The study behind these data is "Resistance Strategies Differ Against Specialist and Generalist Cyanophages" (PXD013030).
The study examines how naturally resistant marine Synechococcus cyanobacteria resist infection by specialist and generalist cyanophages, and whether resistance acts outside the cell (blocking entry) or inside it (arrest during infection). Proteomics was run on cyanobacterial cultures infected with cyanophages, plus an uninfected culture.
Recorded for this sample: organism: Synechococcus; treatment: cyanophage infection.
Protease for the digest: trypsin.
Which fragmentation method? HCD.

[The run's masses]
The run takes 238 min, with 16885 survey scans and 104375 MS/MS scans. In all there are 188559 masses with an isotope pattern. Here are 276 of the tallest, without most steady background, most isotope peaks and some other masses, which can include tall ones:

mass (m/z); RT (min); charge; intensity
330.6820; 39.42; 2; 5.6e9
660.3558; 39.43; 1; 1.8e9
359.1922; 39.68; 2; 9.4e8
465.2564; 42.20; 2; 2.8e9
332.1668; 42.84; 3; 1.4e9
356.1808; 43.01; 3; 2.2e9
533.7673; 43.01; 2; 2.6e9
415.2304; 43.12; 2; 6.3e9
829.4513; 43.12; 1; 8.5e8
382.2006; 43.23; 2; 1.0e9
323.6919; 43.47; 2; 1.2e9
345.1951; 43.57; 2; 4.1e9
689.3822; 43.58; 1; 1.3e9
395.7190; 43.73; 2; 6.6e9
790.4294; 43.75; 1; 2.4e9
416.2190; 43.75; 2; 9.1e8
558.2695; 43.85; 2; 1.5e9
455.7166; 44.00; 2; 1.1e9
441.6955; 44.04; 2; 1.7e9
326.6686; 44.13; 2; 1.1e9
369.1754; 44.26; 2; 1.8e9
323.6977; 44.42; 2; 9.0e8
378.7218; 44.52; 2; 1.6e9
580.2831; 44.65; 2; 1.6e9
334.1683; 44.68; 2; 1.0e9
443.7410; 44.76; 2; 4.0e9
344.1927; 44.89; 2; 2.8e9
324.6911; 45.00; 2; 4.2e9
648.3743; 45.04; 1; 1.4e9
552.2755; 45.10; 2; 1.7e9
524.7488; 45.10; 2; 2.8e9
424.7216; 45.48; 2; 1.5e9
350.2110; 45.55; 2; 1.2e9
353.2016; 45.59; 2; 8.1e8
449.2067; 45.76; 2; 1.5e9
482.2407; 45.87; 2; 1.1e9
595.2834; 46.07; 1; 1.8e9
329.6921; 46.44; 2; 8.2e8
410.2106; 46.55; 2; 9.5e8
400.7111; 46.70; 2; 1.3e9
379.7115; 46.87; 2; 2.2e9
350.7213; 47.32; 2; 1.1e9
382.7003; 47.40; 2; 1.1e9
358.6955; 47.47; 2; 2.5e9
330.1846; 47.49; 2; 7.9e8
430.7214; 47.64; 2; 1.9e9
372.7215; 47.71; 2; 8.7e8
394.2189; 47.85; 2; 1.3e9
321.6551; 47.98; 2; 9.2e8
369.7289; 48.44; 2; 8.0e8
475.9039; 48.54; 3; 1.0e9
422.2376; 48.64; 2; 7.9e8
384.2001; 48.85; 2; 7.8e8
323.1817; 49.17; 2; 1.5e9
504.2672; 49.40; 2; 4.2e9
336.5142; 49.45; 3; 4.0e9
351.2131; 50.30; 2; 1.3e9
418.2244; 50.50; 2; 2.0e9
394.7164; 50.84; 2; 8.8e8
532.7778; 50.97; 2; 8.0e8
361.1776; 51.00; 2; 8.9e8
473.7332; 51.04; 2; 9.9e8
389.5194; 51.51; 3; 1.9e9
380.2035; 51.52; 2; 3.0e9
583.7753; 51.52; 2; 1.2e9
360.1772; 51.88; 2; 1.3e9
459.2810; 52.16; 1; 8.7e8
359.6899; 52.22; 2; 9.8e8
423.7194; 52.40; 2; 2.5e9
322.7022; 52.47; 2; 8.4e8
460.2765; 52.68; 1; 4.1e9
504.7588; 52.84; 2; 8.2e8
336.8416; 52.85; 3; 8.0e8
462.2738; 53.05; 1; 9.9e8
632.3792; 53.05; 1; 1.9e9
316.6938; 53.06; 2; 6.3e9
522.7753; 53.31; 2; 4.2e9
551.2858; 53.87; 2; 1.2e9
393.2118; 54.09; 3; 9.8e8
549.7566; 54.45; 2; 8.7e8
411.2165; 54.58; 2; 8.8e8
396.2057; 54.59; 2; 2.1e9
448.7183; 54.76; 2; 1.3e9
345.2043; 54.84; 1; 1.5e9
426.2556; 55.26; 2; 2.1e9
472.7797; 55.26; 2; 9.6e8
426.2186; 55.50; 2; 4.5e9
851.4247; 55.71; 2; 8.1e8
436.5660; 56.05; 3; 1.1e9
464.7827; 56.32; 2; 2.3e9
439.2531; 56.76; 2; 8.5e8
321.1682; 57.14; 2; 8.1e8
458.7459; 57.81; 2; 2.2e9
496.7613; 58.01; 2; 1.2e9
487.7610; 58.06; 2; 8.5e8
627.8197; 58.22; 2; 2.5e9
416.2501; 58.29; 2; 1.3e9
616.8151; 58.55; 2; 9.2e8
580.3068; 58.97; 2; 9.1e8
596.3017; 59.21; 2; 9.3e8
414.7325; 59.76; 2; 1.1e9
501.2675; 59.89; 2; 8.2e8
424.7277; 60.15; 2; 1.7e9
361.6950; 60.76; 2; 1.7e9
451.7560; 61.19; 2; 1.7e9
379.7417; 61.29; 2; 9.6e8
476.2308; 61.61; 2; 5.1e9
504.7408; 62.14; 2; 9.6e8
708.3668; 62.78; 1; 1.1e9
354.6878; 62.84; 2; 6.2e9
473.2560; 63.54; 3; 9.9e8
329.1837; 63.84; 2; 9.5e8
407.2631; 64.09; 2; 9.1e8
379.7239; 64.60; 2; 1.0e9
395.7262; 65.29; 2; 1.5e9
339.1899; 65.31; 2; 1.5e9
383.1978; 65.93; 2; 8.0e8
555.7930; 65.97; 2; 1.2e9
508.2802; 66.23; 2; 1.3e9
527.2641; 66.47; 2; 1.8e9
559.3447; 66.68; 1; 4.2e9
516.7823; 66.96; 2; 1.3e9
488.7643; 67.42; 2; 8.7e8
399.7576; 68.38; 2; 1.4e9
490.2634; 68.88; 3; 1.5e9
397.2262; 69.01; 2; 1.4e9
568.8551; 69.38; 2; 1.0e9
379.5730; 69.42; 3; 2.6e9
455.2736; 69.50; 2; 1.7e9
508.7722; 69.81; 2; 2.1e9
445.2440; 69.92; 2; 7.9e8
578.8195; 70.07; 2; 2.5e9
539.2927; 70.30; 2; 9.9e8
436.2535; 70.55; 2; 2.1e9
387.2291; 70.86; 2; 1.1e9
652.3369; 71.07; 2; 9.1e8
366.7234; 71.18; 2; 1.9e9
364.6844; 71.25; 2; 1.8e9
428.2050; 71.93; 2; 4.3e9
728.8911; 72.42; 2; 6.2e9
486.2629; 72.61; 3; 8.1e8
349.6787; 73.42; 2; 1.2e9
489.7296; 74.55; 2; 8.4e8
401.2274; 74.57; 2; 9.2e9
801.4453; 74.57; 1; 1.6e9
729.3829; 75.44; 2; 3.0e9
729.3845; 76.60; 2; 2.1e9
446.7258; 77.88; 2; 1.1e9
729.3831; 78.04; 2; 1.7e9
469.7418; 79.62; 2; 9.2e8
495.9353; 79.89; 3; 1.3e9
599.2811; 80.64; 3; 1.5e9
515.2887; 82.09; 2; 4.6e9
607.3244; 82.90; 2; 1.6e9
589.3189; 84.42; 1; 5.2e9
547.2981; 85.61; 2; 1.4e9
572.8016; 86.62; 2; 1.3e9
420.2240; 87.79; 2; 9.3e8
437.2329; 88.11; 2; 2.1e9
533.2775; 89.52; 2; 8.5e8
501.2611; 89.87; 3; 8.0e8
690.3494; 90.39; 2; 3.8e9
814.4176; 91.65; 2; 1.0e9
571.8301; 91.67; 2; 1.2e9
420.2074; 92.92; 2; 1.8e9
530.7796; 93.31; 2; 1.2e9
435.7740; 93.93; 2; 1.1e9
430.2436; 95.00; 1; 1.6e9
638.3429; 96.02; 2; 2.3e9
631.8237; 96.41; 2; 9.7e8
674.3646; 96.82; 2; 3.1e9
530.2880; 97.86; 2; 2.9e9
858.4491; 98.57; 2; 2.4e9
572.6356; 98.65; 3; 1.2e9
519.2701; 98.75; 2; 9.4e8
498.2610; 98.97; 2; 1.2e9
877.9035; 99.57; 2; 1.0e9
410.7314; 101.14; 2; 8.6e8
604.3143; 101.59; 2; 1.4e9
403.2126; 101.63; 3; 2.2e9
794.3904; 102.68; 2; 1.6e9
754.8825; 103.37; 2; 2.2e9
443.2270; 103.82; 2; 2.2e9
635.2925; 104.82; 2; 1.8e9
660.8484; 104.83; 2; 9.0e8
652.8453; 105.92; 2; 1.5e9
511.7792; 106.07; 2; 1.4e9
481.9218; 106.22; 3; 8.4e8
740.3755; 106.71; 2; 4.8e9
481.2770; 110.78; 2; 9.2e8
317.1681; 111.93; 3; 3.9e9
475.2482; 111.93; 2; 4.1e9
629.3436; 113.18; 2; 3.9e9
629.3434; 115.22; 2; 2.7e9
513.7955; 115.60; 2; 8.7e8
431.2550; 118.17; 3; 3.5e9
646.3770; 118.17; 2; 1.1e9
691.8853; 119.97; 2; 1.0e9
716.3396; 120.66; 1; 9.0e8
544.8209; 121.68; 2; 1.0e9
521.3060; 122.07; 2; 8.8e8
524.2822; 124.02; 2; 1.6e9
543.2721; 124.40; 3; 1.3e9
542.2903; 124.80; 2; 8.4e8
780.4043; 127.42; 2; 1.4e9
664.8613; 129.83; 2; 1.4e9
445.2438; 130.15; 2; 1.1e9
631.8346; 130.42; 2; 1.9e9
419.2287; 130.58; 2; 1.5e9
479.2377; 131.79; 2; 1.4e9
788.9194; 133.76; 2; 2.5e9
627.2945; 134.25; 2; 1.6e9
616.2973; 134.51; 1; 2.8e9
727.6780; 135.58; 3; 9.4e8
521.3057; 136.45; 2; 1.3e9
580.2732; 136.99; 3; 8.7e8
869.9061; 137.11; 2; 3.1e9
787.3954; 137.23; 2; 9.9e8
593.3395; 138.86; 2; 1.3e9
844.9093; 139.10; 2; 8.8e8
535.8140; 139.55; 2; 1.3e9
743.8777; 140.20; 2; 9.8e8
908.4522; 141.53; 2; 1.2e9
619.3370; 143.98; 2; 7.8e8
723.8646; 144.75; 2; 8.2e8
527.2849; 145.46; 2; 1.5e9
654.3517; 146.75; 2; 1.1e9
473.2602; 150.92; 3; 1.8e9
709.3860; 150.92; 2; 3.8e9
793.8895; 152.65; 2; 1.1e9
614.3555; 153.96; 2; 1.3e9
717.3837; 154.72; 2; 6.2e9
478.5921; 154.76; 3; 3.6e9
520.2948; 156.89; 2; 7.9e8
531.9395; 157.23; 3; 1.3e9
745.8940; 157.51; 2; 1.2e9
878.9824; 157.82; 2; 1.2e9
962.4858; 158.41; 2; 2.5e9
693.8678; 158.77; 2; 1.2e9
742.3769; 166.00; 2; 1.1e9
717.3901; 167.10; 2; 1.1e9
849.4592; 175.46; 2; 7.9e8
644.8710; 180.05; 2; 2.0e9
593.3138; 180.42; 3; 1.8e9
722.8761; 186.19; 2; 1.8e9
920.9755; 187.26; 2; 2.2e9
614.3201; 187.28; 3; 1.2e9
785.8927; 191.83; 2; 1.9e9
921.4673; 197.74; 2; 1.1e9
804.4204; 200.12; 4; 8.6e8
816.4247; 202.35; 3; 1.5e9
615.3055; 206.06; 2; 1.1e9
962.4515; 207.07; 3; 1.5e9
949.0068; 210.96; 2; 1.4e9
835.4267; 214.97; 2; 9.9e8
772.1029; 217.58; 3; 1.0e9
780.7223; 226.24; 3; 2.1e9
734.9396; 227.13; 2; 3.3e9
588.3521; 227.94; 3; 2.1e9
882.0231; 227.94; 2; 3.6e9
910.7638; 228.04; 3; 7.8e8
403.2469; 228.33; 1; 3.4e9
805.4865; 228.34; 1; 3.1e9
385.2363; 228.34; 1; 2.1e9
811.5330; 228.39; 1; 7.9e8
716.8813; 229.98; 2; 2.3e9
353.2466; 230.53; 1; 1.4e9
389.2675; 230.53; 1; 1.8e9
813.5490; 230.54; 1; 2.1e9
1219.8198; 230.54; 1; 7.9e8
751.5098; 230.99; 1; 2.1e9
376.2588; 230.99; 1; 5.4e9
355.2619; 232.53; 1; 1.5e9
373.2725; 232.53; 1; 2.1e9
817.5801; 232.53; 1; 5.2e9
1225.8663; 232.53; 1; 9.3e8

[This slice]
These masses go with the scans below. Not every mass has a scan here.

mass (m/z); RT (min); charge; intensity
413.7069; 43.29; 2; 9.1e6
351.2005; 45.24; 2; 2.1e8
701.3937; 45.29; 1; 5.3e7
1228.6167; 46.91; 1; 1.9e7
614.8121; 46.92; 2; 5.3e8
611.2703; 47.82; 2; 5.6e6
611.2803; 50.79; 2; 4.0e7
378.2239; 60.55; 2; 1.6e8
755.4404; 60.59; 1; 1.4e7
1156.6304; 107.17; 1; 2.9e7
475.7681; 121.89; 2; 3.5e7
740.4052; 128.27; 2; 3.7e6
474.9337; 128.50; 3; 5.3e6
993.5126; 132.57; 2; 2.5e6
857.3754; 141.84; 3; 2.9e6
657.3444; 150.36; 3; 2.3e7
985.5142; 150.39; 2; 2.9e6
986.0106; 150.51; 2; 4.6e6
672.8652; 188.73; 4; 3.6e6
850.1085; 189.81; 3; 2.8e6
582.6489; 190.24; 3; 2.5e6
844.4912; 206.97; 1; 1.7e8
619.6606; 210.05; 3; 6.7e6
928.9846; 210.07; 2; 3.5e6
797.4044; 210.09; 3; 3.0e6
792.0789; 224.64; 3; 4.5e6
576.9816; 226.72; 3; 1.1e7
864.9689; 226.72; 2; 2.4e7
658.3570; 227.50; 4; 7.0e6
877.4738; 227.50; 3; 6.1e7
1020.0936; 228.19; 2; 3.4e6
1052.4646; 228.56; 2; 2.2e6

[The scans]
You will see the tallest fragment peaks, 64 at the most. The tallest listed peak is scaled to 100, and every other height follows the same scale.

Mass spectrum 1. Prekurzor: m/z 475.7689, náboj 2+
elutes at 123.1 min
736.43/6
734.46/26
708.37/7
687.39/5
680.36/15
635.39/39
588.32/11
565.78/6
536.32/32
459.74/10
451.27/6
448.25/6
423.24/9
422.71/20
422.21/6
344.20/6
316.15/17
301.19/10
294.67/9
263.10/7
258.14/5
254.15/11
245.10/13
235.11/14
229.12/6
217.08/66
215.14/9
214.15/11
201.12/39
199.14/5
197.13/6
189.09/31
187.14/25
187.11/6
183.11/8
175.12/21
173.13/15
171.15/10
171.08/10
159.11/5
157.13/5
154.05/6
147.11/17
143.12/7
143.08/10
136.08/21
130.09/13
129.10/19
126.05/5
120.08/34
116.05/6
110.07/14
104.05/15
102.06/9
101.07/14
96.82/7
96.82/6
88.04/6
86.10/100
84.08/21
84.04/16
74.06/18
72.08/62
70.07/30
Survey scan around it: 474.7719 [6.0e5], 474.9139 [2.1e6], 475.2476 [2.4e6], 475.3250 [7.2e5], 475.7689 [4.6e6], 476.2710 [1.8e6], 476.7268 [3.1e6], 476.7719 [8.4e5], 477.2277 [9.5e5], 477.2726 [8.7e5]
Putative peptide: SEVVLTFR (98%)
Labelled peaks: y1 at 175.12 | y4 at 536.32 | y5 at 635.39 | y6 at 734.46 | b2 at 217.08 | b3 at 316.15 | a2 at 189.09 | VV-CO internal at 171.15 | LT-CO internal at 187.14 | LT-H2O internal at 197.13 | VV internal at 199.14 | EV-CO internal at 201.12 | LT internal at 215.14 | EV internal at 229.12 | imm V at 72.08 | imm T at 74.06 | imm E-H2O at 84.04 | imm L/I at 86.10 | imm E at 102.06 | imm F at 120.08

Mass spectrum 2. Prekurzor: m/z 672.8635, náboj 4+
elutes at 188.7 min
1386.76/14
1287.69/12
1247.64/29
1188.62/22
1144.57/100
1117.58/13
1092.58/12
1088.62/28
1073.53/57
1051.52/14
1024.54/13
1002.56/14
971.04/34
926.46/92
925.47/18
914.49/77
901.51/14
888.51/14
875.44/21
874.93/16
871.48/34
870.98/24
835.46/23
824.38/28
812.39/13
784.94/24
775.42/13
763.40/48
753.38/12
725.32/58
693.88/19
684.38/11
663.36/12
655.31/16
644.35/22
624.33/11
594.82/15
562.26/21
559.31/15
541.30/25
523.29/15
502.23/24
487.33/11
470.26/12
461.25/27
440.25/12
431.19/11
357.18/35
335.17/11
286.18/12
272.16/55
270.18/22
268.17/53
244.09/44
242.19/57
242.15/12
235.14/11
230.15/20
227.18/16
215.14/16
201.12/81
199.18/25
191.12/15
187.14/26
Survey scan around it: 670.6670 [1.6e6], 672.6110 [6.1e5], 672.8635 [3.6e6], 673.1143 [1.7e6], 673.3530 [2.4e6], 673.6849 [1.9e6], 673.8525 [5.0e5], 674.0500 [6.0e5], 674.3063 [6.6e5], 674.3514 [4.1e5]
Putative peptide: [Acetyl]-ATLLDQLSAM[Oxidation]TVVVADTGDLEAIRK (90%)
Labelled peaks: y4 at 487.33 | y8 at 901.51 | y9 at 1002.56 | y10 at 1117.58 | y11 at 1188.62 | y11++ at 594.82 | y12 at 1287.69 | y12++ at 644.35 | y13 at 1386.76 | y13++ at 693.88 | y15-H2O++ at 784.94

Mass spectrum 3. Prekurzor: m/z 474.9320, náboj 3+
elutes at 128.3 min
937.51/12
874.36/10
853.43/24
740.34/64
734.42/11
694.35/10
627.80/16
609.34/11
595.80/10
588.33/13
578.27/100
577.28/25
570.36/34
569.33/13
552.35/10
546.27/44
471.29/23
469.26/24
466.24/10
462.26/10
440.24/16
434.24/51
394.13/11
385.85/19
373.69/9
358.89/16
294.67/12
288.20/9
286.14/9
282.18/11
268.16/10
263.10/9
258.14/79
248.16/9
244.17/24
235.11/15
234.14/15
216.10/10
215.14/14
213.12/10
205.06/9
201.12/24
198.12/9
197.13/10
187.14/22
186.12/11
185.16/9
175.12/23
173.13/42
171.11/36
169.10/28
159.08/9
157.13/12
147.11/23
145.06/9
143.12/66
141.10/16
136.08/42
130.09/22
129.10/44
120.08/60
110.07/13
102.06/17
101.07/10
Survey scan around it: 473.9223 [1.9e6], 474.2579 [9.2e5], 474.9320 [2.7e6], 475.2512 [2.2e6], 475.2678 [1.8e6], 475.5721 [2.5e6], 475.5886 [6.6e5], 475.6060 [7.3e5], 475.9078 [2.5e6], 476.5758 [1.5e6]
Putative peptide: GKATLVIYDDLSK (99%)
Labelled peaks: y1 at 147.11 | y2 at 234.14 | y4 at 462.26 | y5 at 577.28 | y6 at 740.34 | y7 at 853.43 | b2 at 186.12 | b5 at 471.29 | b6 at 570.36 | y1-H2O at 129.10 | y1-NH3 at 130.09 | b2-NH3 at 169.10 | b3-H2O++ at 120.08 | b6-H2O at 552.35 | parent-NH3+++ at 469.26 | YDD internal at 394.13 | imm Y at 136.08

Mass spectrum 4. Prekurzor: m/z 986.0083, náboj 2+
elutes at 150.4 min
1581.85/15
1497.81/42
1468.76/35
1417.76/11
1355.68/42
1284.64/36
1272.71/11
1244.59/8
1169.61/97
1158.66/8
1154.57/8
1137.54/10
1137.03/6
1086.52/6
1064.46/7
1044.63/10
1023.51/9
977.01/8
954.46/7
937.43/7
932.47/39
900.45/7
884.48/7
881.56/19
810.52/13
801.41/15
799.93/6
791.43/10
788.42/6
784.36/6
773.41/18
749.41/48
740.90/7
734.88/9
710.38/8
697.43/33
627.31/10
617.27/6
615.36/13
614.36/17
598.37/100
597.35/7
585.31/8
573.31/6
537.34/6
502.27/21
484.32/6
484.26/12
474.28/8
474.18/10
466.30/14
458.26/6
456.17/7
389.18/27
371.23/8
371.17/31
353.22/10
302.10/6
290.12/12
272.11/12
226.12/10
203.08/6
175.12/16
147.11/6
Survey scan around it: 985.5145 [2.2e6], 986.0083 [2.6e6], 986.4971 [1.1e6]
Putative peptide: AMSVILADPETLDRPVDK picked at isotope +1 (90%)
Labelled peaks: y1 at 147.11 | y4 at 458.26 | y5 at 614.36 | y10 at 1169.61 | y10++ at 585.31 | y11 at 1284.64 | y12 at 1355.68 | y13 at 1468.76 | y13++ at 734.88 | y14 at 1581.85 | y14++ at 791.43 | y16++ at 884.48 | b2 at 203.08 | b3 at 290.12 | b4 at 389.18 | b5 at 502.27 | b6 at 615.36 | b8 at 801.41 | b3-H2O at 272.11 | b4-H2O at 371.17 | b5-H2O at 484.26 | b6-H2O at 597.35 | a5 at 474.28

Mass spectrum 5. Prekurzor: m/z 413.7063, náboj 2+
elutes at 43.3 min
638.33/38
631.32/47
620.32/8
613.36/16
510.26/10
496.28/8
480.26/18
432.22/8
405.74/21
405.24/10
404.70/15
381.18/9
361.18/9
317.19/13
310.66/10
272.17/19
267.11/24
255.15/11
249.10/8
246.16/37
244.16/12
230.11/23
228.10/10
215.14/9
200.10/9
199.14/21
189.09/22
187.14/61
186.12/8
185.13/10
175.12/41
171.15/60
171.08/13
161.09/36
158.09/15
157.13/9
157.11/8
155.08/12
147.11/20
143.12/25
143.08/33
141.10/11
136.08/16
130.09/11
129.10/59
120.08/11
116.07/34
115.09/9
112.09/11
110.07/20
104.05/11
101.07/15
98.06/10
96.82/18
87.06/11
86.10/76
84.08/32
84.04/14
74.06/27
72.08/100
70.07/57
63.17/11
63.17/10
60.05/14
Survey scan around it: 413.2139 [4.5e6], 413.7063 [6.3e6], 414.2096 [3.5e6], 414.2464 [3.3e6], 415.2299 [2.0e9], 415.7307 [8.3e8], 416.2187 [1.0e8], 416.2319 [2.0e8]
Putative peptide: STGTYAAR (99%)
Labelled peaks: y1 at 175.12 | y2 at 246.16 | y3 at 317.19 | y4 at 480.26 | y6 at 638.33 | b2 at 189.09 | y1-H2O at 157.11 | y1-NH3 at 158.09 | y6-H2O at 620.32 | y6-H2O++ at 310.66 | y7-H2O++ at 361.18 | b2-H2O at 171.08 | b3-H2O at 228.10 | a1 at 60.05 | a2 at 161.09 | parent-H2O++ at 404.70 | imm T at 74.06 | imm R-NH3 at 112.09 | imm Y at 136.08

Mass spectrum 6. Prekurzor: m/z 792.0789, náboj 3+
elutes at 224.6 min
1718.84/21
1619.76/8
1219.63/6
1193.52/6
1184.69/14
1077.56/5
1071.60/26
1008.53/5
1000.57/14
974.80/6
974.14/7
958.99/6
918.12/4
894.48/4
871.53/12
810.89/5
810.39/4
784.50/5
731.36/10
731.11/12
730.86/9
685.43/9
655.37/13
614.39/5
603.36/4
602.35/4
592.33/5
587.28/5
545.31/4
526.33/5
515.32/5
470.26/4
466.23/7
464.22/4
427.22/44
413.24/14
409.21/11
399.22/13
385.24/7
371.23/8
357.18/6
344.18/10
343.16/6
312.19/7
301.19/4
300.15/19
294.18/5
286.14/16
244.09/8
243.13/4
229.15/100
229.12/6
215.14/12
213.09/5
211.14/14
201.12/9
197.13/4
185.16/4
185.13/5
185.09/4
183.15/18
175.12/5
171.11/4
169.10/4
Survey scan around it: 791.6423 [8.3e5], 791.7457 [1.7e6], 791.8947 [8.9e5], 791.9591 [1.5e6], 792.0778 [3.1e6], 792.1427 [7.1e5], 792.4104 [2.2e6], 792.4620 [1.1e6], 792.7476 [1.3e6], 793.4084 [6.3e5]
Putative peptide: LADLIEQAVEHPDMGVPLTDPI picked at isotope +1 (90%)
Labelled peaks: y2 at 229.15 | y3 at 344.18 | b2 at 185.13 | b3 at 300.15 | b4 at 413.24 | b5 at 526.33 | b6 at 655.37 | b11 at 1219.63 | b15 at 1619.76 | b15++ at 810.39 | b16 at 1718.84 | y2-H2O at 211.14 | y4-H2O at 427.22 | a4 at 385.24 | PLT-H2O internal at 294.18 | PLT internal at 312.19 | b15++ 13C at 810.89

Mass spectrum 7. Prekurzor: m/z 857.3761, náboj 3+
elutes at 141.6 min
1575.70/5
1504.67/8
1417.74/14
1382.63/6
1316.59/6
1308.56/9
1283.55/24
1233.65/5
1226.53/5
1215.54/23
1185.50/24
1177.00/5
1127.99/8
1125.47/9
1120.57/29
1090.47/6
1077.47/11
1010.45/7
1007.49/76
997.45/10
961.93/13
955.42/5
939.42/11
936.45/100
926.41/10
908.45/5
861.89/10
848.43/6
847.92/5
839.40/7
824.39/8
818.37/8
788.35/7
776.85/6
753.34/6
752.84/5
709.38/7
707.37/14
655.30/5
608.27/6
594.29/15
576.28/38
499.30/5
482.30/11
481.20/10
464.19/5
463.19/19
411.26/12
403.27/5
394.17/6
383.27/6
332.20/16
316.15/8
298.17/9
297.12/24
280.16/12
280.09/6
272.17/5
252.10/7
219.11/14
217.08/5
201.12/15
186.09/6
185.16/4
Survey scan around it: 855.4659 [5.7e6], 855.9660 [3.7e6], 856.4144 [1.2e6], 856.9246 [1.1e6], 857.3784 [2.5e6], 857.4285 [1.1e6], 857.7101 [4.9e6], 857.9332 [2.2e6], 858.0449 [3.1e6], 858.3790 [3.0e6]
Putative peptide: TVDTC[Carbamidomethyl]AAEFASTTPYHYSTYER (99%)
Labelled peaks: y5 at 655.30 | y6 at 818.37 | y7 at 955.42 | y9 at 1215.54 | y9++ at 608.27 | y10 at 1316.59 | y12 at 1504.67 | y12++ at 752.84 | y13 at 1575.70 | y13++ at 788.35 | y14++ at 861.89 | y15++ at 926.41 | y16++ at 961.93 | y17++ at 997.45 | y18++ at 1077.47 | y19++ at 1127.99 | y20++ at 1185.50 | b2 at 201.12 | b3 at 316.15 | y20-NH3++ at 1177.00 | y21-NH3++ at 1226.53 | YHY internal at 464.19 | y12++ 13C at 753.34

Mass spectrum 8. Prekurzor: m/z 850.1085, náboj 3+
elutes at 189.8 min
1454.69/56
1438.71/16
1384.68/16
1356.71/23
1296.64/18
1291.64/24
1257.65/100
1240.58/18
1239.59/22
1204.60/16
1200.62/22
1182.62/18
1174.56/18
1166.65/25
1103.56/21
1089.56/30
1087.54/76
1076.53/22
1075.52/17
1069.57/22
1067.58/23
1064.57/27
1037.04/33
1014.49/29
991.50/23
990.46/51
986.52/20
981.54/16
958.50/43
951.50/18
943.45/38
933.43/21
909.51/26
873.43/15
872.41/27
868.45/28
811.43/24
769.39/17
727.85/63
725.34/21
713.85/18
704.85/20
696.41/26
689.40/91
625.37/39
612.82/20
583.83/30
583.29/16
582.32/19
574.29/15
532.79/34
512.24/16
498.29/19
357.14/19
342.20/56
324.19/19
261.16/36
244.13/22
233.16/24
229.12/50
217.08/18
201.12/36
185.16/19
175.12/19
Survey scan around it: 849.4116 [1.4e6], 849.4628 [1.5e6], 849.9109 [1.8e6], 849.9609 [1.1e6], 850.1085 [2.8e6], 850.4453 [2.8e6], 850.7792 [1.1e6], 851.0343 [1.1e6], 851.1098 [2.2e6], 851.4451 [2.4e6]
Putative peptide: TDSAVTAGVREDQIIWDPGLGFAK picked at isotope +2 (55%); alternatively something unlisted (45%)
Labelled peaks: y7 at 689.40 | y18++ at 986.52 | y19++ at 1037.04 | b2 at 217.08 | b10 at 958.50 | b11 at 1087.54 | y2-NH3 at 201.12 | b4-H2O at 357.14 | b14-NH3++ at 713.85

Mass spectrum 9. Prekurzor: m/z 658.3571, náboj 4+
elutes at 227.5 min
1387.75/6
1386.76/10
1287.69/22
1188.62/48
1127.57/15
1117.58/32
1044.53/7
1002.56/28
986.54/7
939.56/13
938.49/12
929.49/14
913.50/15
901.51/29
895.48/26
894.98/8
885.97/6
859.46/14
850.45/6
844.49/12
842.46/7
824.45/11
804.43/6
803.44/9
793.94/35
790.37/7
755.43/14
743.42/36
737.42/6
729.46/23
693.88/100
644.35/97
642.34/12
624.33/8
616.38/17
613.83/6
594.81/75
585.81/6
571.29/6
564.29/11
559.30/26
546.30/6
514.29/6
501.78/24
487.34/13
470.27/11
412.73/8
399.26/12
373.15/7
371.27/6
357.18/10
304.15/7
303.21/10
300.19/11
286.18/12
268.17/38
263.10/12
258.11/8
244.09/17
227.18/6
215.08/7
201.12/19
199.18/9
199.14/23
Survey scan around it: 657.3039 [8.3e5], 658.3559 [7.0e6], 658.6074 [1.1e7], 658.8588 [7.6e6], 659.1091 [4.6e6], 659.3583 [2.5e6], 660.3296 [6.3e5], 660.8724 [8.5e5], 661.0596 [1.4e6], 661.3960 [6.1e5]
Compared with scan 2, the neutral mass is about 58.03 Da lighter. The peaks in common include scan 2's y9, y10, y11, y11++, y12, y12++, y13 and y13++.
Putative peptide: ATLLDQLSAMTVVVADTGDLEAIRK (99%)
Labelled peaks: y2 at 303.21 | y4 at 487.34 | y5 at 616.38 | y6 at 729.46 | y7 at 844.49 | y8 at 901.51 | y9 at 1002.56 | y9++ at 501.78 | y10 at 1117.58 | y10++ at 559.30 | y11 at 1188.62 | y11++ at 594.81 | y12 at 1287.69 | y12++ at 644.35 | y13 at 1386.76 | y13++ at 693.88 | y14++ at 743.42 | y15++ at 793.94 | y16++ at 859.46 | y17++ at 894.98 | y18++ at 938.49 | b3 at 286.18 | b4 at 399.26 | b5 at 514.29 | b6 at 642.34 | b7 at 755.43 | b8 at 842.46 | b9 at 913.50 | b10 at 1044.53 | y11-H2O++ at 585.81 | y16-H2O++ at 850.45 | y17-H2O++ at 885.97 | y18-H2O++ at 929.49 | b3-H2O at 268.17 | b6-H2O at 624.33 | b7-H2O at 737.42 | b8-H2O at 824.45 | b9-H2O at 895.48 | b11-H2O at 1127.57 | a4 at 371.27 | VV internal at 199.14 | LL-CO internal at 199.18 | LS internal at 201.12 | LL internal at 227.18 | DQ internal at 244.09 | TVV internal at 300.19 | LDQ internal at 357.18 | EAIR internal at 470.27

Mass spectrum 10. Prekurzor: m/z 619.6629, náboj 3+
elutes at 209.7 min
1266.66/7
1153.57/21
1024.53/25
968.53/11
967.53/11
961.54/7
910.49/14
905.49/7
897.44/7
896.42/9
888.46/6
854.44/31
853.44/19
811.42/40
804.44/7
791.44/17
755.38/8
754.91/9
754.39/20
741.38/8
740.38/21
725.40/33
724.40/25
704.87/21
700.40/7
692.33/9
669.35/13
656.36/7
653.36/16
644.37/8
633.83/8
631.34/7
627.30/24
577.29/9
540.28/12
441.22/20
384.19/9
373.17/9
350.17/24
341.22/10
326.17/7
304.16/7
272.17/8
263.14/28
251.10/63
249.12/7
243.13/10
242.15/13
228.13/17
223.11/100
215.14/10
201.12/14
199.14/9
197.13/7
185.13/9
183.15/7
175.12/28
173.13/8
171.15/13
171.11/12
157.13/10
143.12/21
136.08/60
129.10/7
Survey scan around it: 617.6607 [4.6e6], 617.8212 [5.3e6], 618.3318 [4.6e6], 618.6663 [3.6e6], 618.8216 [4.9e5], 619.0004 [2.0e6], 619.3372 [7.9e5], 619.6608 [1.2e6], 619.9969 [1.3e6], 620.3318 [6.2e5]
Putative peptide: SYVVAALENVALWHER (99%)
Labelled peaks: y1 at 175.12 | y2 at 304.16 | y3 at 441.22 | y4 at 627.30 | y5 at 740.38 | y6 at 811.42 | y7 at 910.49 | y8 at 1024.53 | y9 at 1153.57 | y9++ at 577.29 | y10 at 1266.66 | y10++ at 633.83 | y11++ at 669.35 | y12++ at 704.87 | b2 at 251.10 | b3 at 350.17 | a2 at 223.11 | VA-CO internal at 143.12 | AL-CO internal at 157.13 | VA internal at 171.11 | VV-CO internal at 171.15 | AL internal at 185.13 | VV internal at 199.14 | LE-CO internal at 215.14 | VAA internal at 242.15 | LE internal at 243.13 | YV internal at 263.14 | VVAA internal at 341.22 | imm Y at 136.08

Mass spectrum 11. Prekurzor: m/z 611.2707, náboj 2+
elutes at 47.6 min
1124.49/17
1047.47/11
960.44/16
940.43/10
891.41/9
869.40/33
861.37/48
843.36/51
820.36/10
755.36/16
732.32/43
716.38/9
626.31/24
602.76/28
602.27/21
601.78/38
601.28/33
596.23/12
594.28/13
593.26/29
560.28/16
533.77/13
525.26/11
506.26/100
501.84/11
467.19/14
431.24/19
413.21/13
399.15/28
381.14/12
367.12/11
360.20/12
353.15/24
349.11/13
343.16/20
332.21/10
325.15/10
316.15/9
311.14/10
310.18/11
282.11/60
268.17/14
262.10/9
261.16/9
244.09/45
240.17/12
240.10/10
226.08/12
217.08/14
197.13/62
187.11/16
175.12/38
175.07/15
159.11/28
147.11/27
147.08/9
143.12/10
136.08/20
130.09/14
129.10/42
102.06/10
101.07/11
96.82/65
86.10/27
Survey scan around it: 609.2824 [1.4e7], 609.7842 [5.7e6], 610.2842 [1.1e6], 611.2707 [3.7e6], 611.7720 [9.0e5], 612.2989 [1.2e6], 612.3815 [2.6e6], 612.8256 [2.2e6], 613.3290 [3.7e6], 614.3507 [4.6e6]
Putative peptide: SSSVT[Formyl]GDEAGAGR (90%)
Labelled peaks: y1 at 175.12 | y4 at 360.20 | y5 at 431.24 | y6 at 560.28 | y8 at 732.32 | y9 at 861.37 | y10 at 960.44 | y11 at 1047.47 | b2 at 175.07 | b3 at 262.10 | y9-H2O at 843.36 | b3-H2O at 244.09 | b4-H2O at 343.16 | a2 at 147.08 | parent-H2O++ at 602.27 | parent-NH3++ at 602.76 | SVT[Formyl] internal at 316.15 | imm E at 102.06

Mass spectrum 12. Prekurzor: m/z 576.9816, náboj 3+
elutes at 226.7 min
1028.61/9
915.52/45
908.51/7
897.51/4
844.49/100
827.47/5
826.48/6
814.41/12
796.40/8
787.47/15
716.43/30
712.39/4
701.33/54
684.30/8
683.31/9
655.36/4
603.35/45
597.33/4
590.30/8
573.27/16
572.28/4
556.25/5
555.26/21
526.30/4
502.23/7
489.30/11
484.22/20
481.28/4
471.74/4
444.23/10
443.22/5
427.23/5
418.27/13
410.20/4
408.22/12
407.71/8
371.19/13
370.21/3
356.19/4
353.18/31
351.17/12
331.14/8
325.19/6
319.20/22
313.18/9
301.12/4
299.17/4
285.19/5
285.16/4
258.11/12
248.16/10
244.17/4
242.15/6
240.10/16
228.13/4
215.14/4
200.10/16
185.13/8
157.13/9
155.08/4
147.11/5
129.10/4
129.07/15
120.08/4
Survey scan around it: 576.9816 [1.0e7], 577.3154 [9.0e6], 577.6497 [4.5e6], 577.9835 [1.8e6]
Putative peptide: EQLMAQIAGAINAVATK (99%)
Labelled peaks: y1 at 147.11 | y2 at 248.16 | y3 at 319.20 | y4 at 418.27 | y5 at 489.30 | y6 at 603.35 | y7 at 716.43 | y8 at 787.47 | y9 at 844.49 | y10 at 915.52 | y11 at 1028.61 | b2 at 258.11 | b3 at 371.19 | b4 at 502.23 | b5 at 573.27 | b6 at 701.33 | b7 at 814.41 | y1-H2O at 129.10 | y9-H2O at 826.48 | y10-H2O at 897.51 | b2-H2O at 240.10 | b3-H2O at 353.18 | b4-H2O at 484.22 | b5-H2O at 555.26 | b6-H2O at 683.31 | b6-NH3 at 684.30 | b7-H2O at 796.40 | AG internal at 129.07 | IA-CO internal at 157.13 | IA internal at 185.13 | AQ internal at 200.10 | IN internal at 228.13 | QL internal at 242.15 | NAV internal at 285.16 | AIN internal at 299.17 | AQI internal at 313.18 | MAQ internal at 331.14 | GAIN internal at 356.19 | QIAG internal at 370.21 | QLMA internal at 444.23

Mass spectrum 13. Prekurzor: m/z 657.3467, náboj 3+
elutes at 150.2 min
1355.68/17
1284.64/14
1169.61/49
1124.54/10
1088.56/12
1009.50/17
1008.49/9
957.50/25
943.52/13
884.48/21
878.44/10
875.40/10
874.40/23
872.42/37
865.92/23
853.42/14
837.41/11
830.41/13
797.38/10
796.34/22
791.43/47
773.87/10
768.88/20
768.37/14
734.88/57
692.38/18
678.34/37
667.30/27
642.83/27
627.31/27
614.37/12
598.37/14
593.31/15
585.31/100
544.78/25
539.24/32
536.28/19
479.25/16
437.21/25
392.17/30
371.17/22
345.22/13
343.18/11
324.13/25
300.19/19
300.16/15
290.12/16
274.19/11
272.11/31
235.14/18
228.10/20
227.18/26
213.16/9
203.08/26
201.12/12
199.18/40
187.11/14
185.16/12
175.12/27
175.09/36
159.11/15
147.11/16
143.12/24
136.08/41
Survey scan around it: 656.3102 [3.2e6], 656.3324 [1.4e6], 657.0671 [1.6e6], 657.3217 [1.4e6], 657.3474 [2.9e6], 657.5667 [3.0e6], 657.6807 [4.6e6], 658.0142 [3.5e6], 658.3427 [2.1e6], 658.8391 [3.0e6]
Putative peptide: AMSVILADPETLDRPVDK (99%)
Labelled peaks: y1 at 147.11 | y5 at 614.37 | y8 at 943.52 | y10 at 1169.61 | y10++ at 585.31 | y11 at 1284.64 | y11++ at 642.83 | y12 at 1355.68 | y12++ at 678.34 | y13++ at 734.88 | y14++ at 791.43 | y16++ at 884.48 | b2 at 203.08 | b3 at 290.12 | b3-H2O at 272.11 | b4-H2O at 371.17 | b10-H2O at 1009.50 | a2 at 175.09 | LAD internal at 300.16 | SVI internal at 300.19

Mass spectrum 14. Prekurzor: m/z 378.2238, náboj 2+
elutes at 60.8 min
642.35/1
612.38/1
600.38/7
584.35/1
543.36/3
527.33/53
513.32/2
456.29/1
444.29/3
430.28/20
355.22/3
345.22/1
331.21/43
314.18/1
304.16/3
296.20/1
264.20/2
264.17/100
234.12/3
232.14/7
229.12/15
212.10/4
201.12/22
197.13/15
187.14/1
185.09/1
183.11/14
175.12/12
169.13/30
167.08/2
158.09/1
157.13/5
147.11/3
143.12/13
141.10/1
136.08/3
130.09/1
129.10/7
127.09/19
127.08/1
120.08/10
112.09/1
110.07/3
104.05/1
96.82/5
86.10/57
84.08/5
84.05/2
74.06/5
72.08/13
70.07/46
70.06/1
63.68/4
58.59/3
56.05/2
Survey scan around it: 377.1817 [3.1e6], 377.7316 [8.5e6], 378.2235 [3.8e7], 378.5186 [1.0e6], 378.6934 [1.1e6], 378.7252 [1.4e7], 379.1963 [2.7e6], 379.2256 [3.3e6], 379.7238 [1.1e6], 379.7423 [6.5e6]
Putative peptide: LDPVVGR (95%)
Labelled peaks: y1 at 175.12 | y2 at 232.14 | y3 at 331.21 | y4 at 430.28 | y5 at 527.33 | y5++ at 264.17 | y6 at 642.35 | b2 at 229.12 | y1-NH3 at 158.09 | y3-NH3 at 314.18 | a2 at 201.12 | PV-CO internal at 169.13 | PV internal at 197.13 | PVV internal at 296.20 | imm P at 70.07 | imm V at 72.08 | imm L/I at 86.10 | imm R-NH3 at 112.09

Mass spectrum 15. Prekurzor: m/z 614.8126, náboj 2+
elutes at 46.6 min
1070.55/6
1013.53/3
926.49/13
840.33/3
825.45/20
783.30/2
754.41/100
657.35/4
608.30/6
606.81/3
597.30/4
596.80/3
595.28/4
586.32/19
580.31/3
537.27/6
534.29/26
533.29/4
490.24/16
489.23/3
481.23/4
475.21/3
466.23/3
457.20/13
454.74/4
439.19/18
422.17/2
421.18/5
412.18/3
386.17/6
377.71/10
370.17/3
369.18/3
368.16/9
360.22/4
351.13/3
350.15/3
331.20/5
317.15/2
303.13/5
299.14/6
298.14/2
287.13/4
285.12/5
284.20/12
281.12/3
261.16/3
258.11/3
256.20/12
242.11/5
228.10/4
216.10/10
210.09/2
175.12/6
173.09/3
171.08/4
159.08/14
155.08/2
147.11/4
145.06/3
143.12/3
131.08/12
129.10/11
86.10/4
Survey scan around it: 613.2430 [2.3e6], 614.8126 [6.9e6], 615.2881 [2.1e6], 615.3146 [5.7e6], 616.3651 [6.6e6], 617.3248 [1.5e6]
Putative peptide: SAGSTAPAPEAAAK (99%)
Labelled peaks: y1 at 147.11 | y4 at 360.22 | y6 at 586.32 | y7 at 657.35 | y8 at 754.41 | y8++ at 377.71 | y9 at 825.45 | y10 at 926.49 | y11 at 1013.53 | y12 at 1070.55 | b2 at 159.08 | b3 at 216.10 | b4 at 303.13 | b6 at 475.21 | y1-H2O at 129.10 | y10-H2O++ at 454.74 | b4-H2O at 285.12 | b5-H2O at 386.17 | b6-H2O at 457.20 | a2 at 131.08 | GS internal at 145.06 | TA-H2O internal at 155.08 | TA internal at 173.09 | APE internal at 298.14 | AGST internal at 317.15 | PAPEA internal at 466.23 | PAPEAA internal at 537.27

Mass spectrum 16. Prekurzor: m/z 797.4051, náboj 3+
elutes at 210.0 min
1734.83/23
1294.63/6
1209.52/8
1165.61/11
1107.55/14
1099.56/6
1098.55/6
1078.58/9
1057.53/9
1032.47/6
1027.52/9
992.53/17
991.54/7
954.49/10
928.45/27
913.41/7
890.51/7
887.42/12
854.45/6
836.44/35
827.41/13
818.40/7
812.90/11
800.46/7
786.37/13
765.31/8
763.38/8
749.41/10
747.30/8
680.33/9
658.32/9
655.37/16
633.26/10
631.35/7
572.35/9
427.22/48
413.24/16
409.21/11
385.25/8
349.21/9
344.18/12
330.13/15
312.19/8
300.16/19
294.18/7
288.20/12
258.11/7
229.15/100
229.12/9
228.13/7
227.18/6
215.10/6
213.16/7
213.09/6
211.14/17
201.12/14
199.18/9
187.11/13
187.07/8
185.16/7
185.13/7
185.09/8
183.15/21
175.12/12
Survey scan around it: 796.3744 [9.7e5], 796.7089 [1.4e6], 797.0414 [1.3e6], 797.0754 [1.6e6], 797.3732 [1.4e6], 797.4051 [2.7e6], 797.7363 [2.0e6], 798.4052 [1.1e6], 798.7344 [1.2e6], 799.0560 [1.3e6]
Putative peptide: LADLIEQAVEHPDM[Oxidation]GVPLTDPI picked at isotope +1 (75%); alternatively LADLIEQAVEH[Oxidation]PDMGVPLTDPI picked at isotope +1 (5%); alternatively LADLIEQAVEHP[Oxidation]DMGVPLTDPI picked at isotope +1 (5%)
The site of the modification is ambiguous.
Labelled peaks (best match): y2 at 229.15 | y3 at 344.18 | b2 at 185.13 | b3 at 300.16 | b4 at 413.24 | b6 at 655.37 | b16 at 1734.83 | y2-H2O at 211.14 | y4-H2O at 427.22 | PLT-H2O internal at 294.18 | PLT internal at 312.19

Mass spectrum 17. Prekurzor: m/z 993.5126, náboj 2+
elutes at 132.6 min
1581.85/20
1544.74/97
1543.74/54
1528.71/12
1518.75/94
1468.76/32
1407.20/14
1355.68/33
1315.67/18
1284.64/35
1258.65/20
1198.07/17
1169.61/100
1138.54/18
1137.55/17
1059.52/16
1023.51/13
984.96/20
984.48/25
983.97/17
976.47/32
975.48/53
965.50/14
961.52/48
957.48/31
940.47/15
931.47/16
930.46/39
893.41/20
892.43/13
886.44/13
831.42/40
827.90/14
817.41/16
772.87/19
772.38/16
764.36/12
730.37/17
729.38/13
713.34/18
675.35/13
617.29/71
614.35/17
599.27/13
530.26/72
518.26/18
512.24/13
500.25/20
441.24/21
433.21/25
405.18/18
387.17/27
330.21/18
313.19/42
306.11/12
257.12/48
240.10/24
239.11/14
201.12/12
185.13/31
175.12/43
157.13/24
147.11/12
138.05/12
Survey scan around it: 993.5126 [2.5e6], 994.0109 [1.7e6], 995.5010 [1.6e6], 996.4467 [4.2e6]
Compared with scan 13, the neutral mass is about 15.99 Da heavier. The peaks in common include scan 13's y1, y10, y11 and y12. Moved by the same mass: that scan's b3 to 306.11.
Putative peptide: AM[Oxidation]SVILADPETLDRPVDK (99%)
Labelled peaks: y1 at 147.11 | y10 at 1169.61 | y11 at 1284.64 | y12 at 1355.68 | y13 at 1468.76 | y14 at 1581.85 | b3 at 306.11 | b4 at 405.18 | b5 at 518.26 | b8 at 817.41 | b4-H2O at 387.17 | b5-H2O at 500.25 | parent-CH4SO++ at 961.52

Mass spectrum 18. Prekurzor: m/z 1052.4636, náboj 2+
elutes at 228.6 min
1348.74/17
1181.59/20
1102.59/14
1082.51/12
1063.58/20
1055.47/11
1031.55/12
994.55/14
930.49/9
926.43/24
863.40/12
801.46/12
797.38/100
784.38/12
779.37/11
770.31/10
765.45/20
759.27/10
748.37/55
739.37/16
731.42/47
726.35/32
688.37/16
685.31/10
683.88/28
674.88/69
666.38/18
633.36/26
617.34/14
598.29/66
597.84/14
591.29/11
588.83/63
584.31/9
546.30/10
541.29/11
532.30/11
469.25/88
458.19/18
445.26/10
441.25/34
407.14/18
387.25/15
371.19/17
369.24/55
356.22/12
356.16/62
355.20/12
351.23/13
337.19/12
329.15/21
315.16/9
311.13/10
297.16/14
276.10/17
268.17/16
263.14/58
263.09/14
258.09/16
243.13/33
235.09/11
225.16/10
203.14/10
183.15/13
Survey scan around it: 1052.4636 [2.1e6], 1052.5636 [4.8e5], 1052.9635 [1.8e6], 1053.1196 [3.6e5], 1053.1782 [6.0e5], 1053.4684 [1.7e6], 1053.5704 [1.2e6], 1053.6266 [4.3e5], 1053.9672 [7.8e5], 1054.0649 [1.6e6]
Putative peptide: [Gln->pyro-Glu]-QMLLEQAEEGEDPIGSMMI (99%)
Labelled peaks: y2 at 263.14 | y7 at 748.37 | y8 at 863.40 | b3 at 356.16 | b4 at 469.25 | b5 at 598.29 | b6 at 726.35 | b7 at 797.38 | b8 at 926.43 | b9 at 1055.47 | b7-H2O at 779.37 | a4 at 441.25 | PIG internal at 268.17 | GSM internal at 276.10 | EQA-H2O internal at 311.13 | EQA internal at 329.15 | PIGS internal at 355.20 | LLE internal at 356.22 | LEQ internal at 371.19 | GSMM internal at 407.14 | EQAE internal at 458.19

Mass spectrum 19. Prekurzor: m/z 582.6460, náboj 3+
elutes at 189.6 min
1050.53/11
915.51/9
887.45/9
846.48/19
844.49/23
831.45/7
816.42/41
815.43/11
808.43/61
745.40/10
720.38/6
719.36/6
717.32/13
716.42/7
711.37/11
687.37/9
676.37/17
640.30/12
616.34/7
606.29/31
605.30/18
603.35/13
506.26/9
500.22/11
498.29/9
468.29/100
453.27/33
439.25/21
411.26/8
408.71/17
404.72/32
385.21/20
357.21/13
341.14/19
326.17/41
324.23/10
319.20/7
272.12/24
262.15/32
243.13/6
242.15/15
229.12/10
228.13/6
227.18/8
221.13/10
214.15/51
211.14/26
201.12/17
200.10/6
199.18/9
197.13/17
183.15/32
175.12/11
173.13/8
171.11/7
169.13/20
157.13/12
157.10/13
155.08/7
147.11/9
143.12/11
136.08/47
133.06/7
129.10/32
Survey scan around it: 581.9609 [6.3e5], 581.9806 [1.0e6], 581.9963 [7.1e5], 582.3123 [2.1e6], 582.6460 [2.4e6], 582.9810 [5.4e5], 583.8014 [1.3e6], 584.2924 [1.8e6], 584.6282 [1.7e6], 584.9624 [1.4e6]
Putative peptide: EQLM[Oxidation]AQIAGAINAVATK picked at isotope +1 (75%); alternatively something unlisted (25%)
Labelled peaks: y1 at 147.11 | y3 at 319.20 | y6 at 603.35 | y7 at 716.42 | y9 at 844.49 | y10 at 915.51 | y16++ at 808.43 | b6 at 717.32 | y1-H2O at 129.10 | y4-NH3++ at 201.12 | b4-H2O at 500.22

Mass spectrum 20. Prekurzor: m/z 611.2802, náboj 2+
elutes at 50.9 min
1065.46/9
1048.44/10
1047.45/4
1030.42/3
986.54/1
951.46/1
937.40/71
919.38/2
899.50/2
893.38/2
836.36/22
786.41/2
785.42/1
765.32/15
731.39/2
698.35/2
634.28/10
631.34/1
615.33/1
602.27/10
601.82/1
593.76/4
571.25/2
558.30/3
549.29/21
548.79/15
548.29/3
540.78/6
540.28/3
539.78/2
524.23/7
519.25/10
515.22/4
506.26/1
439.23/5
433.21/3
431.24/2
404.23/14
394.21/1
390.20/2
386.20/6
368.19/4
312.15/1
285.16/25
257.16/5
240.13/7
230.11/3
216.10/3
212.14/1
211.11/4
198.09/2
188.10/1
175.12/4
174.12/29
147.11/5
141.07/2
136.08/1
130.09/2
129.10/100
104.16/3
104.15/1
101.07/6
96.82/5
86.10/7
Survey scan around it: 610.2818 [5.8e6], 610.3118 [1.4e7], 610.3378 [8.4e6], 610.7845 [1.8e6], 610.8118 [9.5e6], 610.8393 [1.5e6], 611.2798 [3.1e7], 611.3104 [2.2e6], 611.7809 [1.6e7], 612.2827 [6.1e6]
Putative peptide: [Carbamidomethyl]-VQTAMDDGATR (85%); alternatively something unlisted (15%)
Labelled peaks: y1 at 175.12 | y4 at 404.23 | y5 at 519.25 | y6 at 634.28 | y7 at 765.32 | y8 at 836.36 | y9 at 937.40 | y10 at 1065.46 | b2 at 285.16 | b3 at 386.20 | b10 at 1047.45 | y9-H2O at 919.38 | y10-NH3 at 1048.44 | y10-H2O++ at 524.23 | b3-H2O at 368.19 | b4-H2O at 439.23 | b5-NH3 at 571.25 | b10-NH3 at 1030.42 | a1 at 129.10 | a2 at 257.16 | parent-H2O++ at 602.27 | QT internal at 230.11 | imm Q at 101.07

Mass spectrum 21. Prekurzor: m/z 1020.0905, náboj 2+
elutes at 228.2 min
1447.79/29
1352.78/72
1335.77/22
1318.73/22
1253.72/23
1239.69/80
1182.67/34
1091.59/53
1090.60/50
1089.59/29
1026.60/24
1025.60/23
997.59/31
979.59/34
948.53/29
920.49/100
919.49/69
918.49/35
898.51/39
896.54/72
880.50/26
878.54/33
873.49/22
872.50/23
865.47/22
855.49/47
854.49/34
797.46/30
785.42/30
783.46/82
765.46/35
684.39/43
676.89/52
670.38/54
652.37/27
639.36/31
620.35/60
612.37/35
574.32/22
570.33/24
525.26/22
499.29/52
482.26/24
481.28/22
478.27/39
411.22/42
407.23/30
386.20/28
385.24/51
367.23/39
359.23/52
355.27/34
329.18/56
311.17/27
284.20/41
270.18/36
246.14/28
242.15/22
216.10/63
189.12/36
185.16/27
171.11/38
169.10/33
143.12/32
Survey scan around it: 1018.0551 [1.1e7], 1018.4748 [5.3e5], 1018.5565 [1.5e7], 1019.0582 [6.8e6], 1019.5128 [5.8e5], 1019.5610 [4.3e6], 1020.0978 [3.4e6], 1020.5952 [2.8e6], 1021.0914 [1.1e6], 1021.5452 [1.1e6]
Putative peptide: VIGLGTELLTGQGILSQIGLG (99%)
Labelled peaks: y2 at 189.12 | y3 at 246.14 | y4 at 359.23 | y6 at 574.32 | b3 at 270.18 | b7 at 670.38 | b8 at 783.46 | b9 at 896.54 | b10 at 997.59 | b12 at 1182.67 | b13 at 1239.69 | b14 at 1352.78 | y2-H2O at 171.11 | b7-H2O at 652.37 | b8-H2O at 765.46 | b9-H2O at 878.54 | b10-H2O at 979.59 | a2 at 185.16 | IGL internal at 284.20 | LSQ-H2O internal at 311.17 | LSQ internal at 329.18

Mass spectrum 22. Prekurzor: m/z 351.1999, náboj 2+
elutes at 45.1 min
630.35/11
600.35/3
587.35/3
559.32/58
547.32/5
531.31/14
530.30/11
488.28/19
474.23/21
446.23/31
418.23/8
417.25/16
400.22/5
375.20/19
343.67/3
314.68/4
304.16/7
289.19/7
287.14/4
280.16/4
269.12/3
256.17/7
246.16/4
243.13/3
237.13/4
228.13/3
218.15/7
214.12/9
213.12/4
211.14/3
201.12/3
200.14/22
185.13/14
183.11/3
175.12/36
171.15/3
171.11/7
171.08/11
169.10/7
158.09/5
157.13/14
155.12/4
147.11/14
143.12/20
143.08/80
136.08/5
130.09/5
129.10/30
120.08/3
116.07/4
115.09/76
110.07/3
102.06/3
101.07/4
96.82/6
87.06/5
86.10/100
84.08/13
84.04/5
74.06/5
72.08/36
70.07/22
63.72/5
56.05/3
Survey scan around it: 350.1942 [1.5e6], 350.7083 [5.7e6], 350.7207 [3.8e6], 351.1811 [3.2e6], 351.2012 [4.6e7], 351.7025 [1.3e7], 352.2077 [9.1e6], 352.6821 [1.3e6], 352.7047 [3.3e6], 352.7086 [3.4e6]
Putative peptide: AAAALER (90%); alternatively AALAAER (10%)
The fragments do not clearly separate these candidates.
Labelled peaks (best match): y1 at 175.12 | y2 at 304.16 | y3 at 417.25 | y4 at 488.28 | y5 at 559.32 | y5++ at 280.16 | y6 at 630.35 | b2 at 143.08 | b3 at 214.12 | y1-NH3 at 158.09 | y2-NH3 at 287.14 | y3-NH3 at 400.22 | a2 at 115.09 | AL-CO internal at 157.13 | AL internal at 185.13 | LE internal at 243.13 | AAL internal at 256.17 | imm E-H2O at 84.04 | imm L/I at 86.10 | imm E at 102.06

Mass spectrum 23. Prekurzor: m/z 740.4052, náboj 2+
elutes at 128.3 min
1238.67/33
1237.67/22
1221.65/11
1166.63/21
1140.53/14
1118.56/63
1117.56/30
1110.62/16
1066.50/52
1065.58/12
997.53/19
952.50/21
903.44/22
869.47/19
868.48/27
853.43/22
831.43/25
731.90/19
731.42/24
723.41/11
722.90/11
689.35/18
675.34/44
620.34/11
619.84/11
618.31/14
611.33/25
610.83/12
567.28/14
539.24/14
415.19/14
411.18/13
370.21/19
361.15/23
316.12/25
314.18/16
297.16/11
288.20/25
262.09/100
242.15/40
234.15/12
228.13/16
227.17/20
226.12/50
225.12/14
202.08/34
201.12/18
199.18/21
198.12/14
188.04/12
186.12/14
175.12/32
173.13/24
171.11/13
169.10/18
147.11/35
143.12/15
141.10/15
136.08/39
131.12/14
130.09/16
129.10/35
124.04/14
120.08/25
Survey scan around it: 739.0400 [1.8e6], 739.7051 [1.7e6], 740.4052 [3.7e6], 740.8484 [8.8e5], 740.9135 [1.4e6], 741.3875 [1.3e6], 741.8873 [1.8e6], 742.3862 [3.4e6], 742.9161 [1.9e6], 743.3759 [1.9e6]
Putative peptide: LQQLEHELQTLK (75%); alternatively something unlisted (25%)
Labelled peaks: y1 at 147.11 | y6 at 731.42 | y7 at 868.48 | y8 at 997.53 | y9 at 1110.62 | y10 at 1238.67 | y10++ at 619.84 | b2 at 242.15 | b3 at 370.21 | y1-H2O at 129.10 | y1-NH3 at 130.09 | y10-NH3 at 1221.65 | y10-H2O++ at 610.83 | y10-NH3++ at 611.33 | y11-NH3++ at 675.34 | b2-NH3 at 225.12 | parent-NH3++ at 731.90 | y10++ 13C at 620.34

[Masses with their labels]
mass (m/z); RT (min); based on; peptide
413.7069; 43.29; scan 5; STGTYAAR
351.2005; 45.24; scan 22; AAAALER
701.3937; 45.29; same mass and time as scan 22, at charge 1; AAAALER
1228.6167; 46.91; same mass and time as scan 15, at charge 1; SAGSTAPAPEAAAK
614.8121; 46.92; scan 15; SAGSTAPAPEAAAK
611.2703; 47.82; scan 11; SSSVT[Formyl]GDEAGAGR
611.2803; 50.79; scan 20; [Carbamidomethyl]-VQTAMDDGATR
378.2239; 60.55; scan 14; LDPVVGR
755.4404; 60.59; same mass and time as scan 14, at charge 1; LDPVVGR
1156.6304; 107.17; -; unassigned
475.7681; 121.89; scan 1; SEVVLTFR
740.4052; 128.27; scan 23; LQQLEHELQTLK (uncertain)
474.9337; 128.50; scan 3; GKATLVIYDDLSK
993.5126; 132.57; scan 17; AM[Oxidation]SVILADPETLDRPVDK
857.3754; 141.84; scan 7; TVDTC[Carbamidomethyl]AAEFASTTPYHYSTYER
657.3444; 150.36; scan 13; AMSVILADPETLDRPVDK
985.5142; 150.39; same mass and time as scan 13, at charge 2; AMSVILADPETLDRPVDK
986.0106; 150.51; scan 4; AMSVILADPETLDRPVDK picked at isotope +1
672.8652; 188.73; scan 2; [Acetyl]-ATLLDQLSAM[Oxidation]TVVVADTGDLEAIRK
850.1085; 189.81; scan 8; TDSAVTAGVREDQIIWDPGLGFAK picked at isotope +2 (uncertain)
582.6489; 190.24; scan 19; EQLM[Oxidation]AQIAGAINAVATK picked at isotope +1 (uncertain)
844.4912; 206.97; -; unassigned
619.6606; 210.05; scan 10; SYVVAALENVALWHER
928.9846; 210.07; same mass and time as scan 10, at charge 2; SYVVAALENVALWHER
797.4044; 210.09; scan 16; LADLIEQAVEHPDM[Oxidation]GVPLTDPI picked at isotope +1 (site uncertain)
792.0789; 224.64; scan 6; LADLIEQAVEHPDMGVPLTDPI picked at isotope +1
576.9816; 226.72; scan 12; EQLMAQIAGAINAVATK
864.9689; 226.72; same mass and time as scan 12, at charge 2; EQLMAQIAGAINAVATK
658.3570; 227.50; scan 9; ATLLDQLSAMTVVVADTGDLEAIRK
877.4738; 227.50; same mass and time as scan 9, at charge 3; ATLLDQLSAMTVVVADTGDLEAIRK
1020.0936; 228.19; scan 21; VIGLGTELLTGQGILSQIGLG
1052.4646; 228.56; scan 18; [Gln->pyro-Glu]-QMLLEQAEEGEDPIGSMMI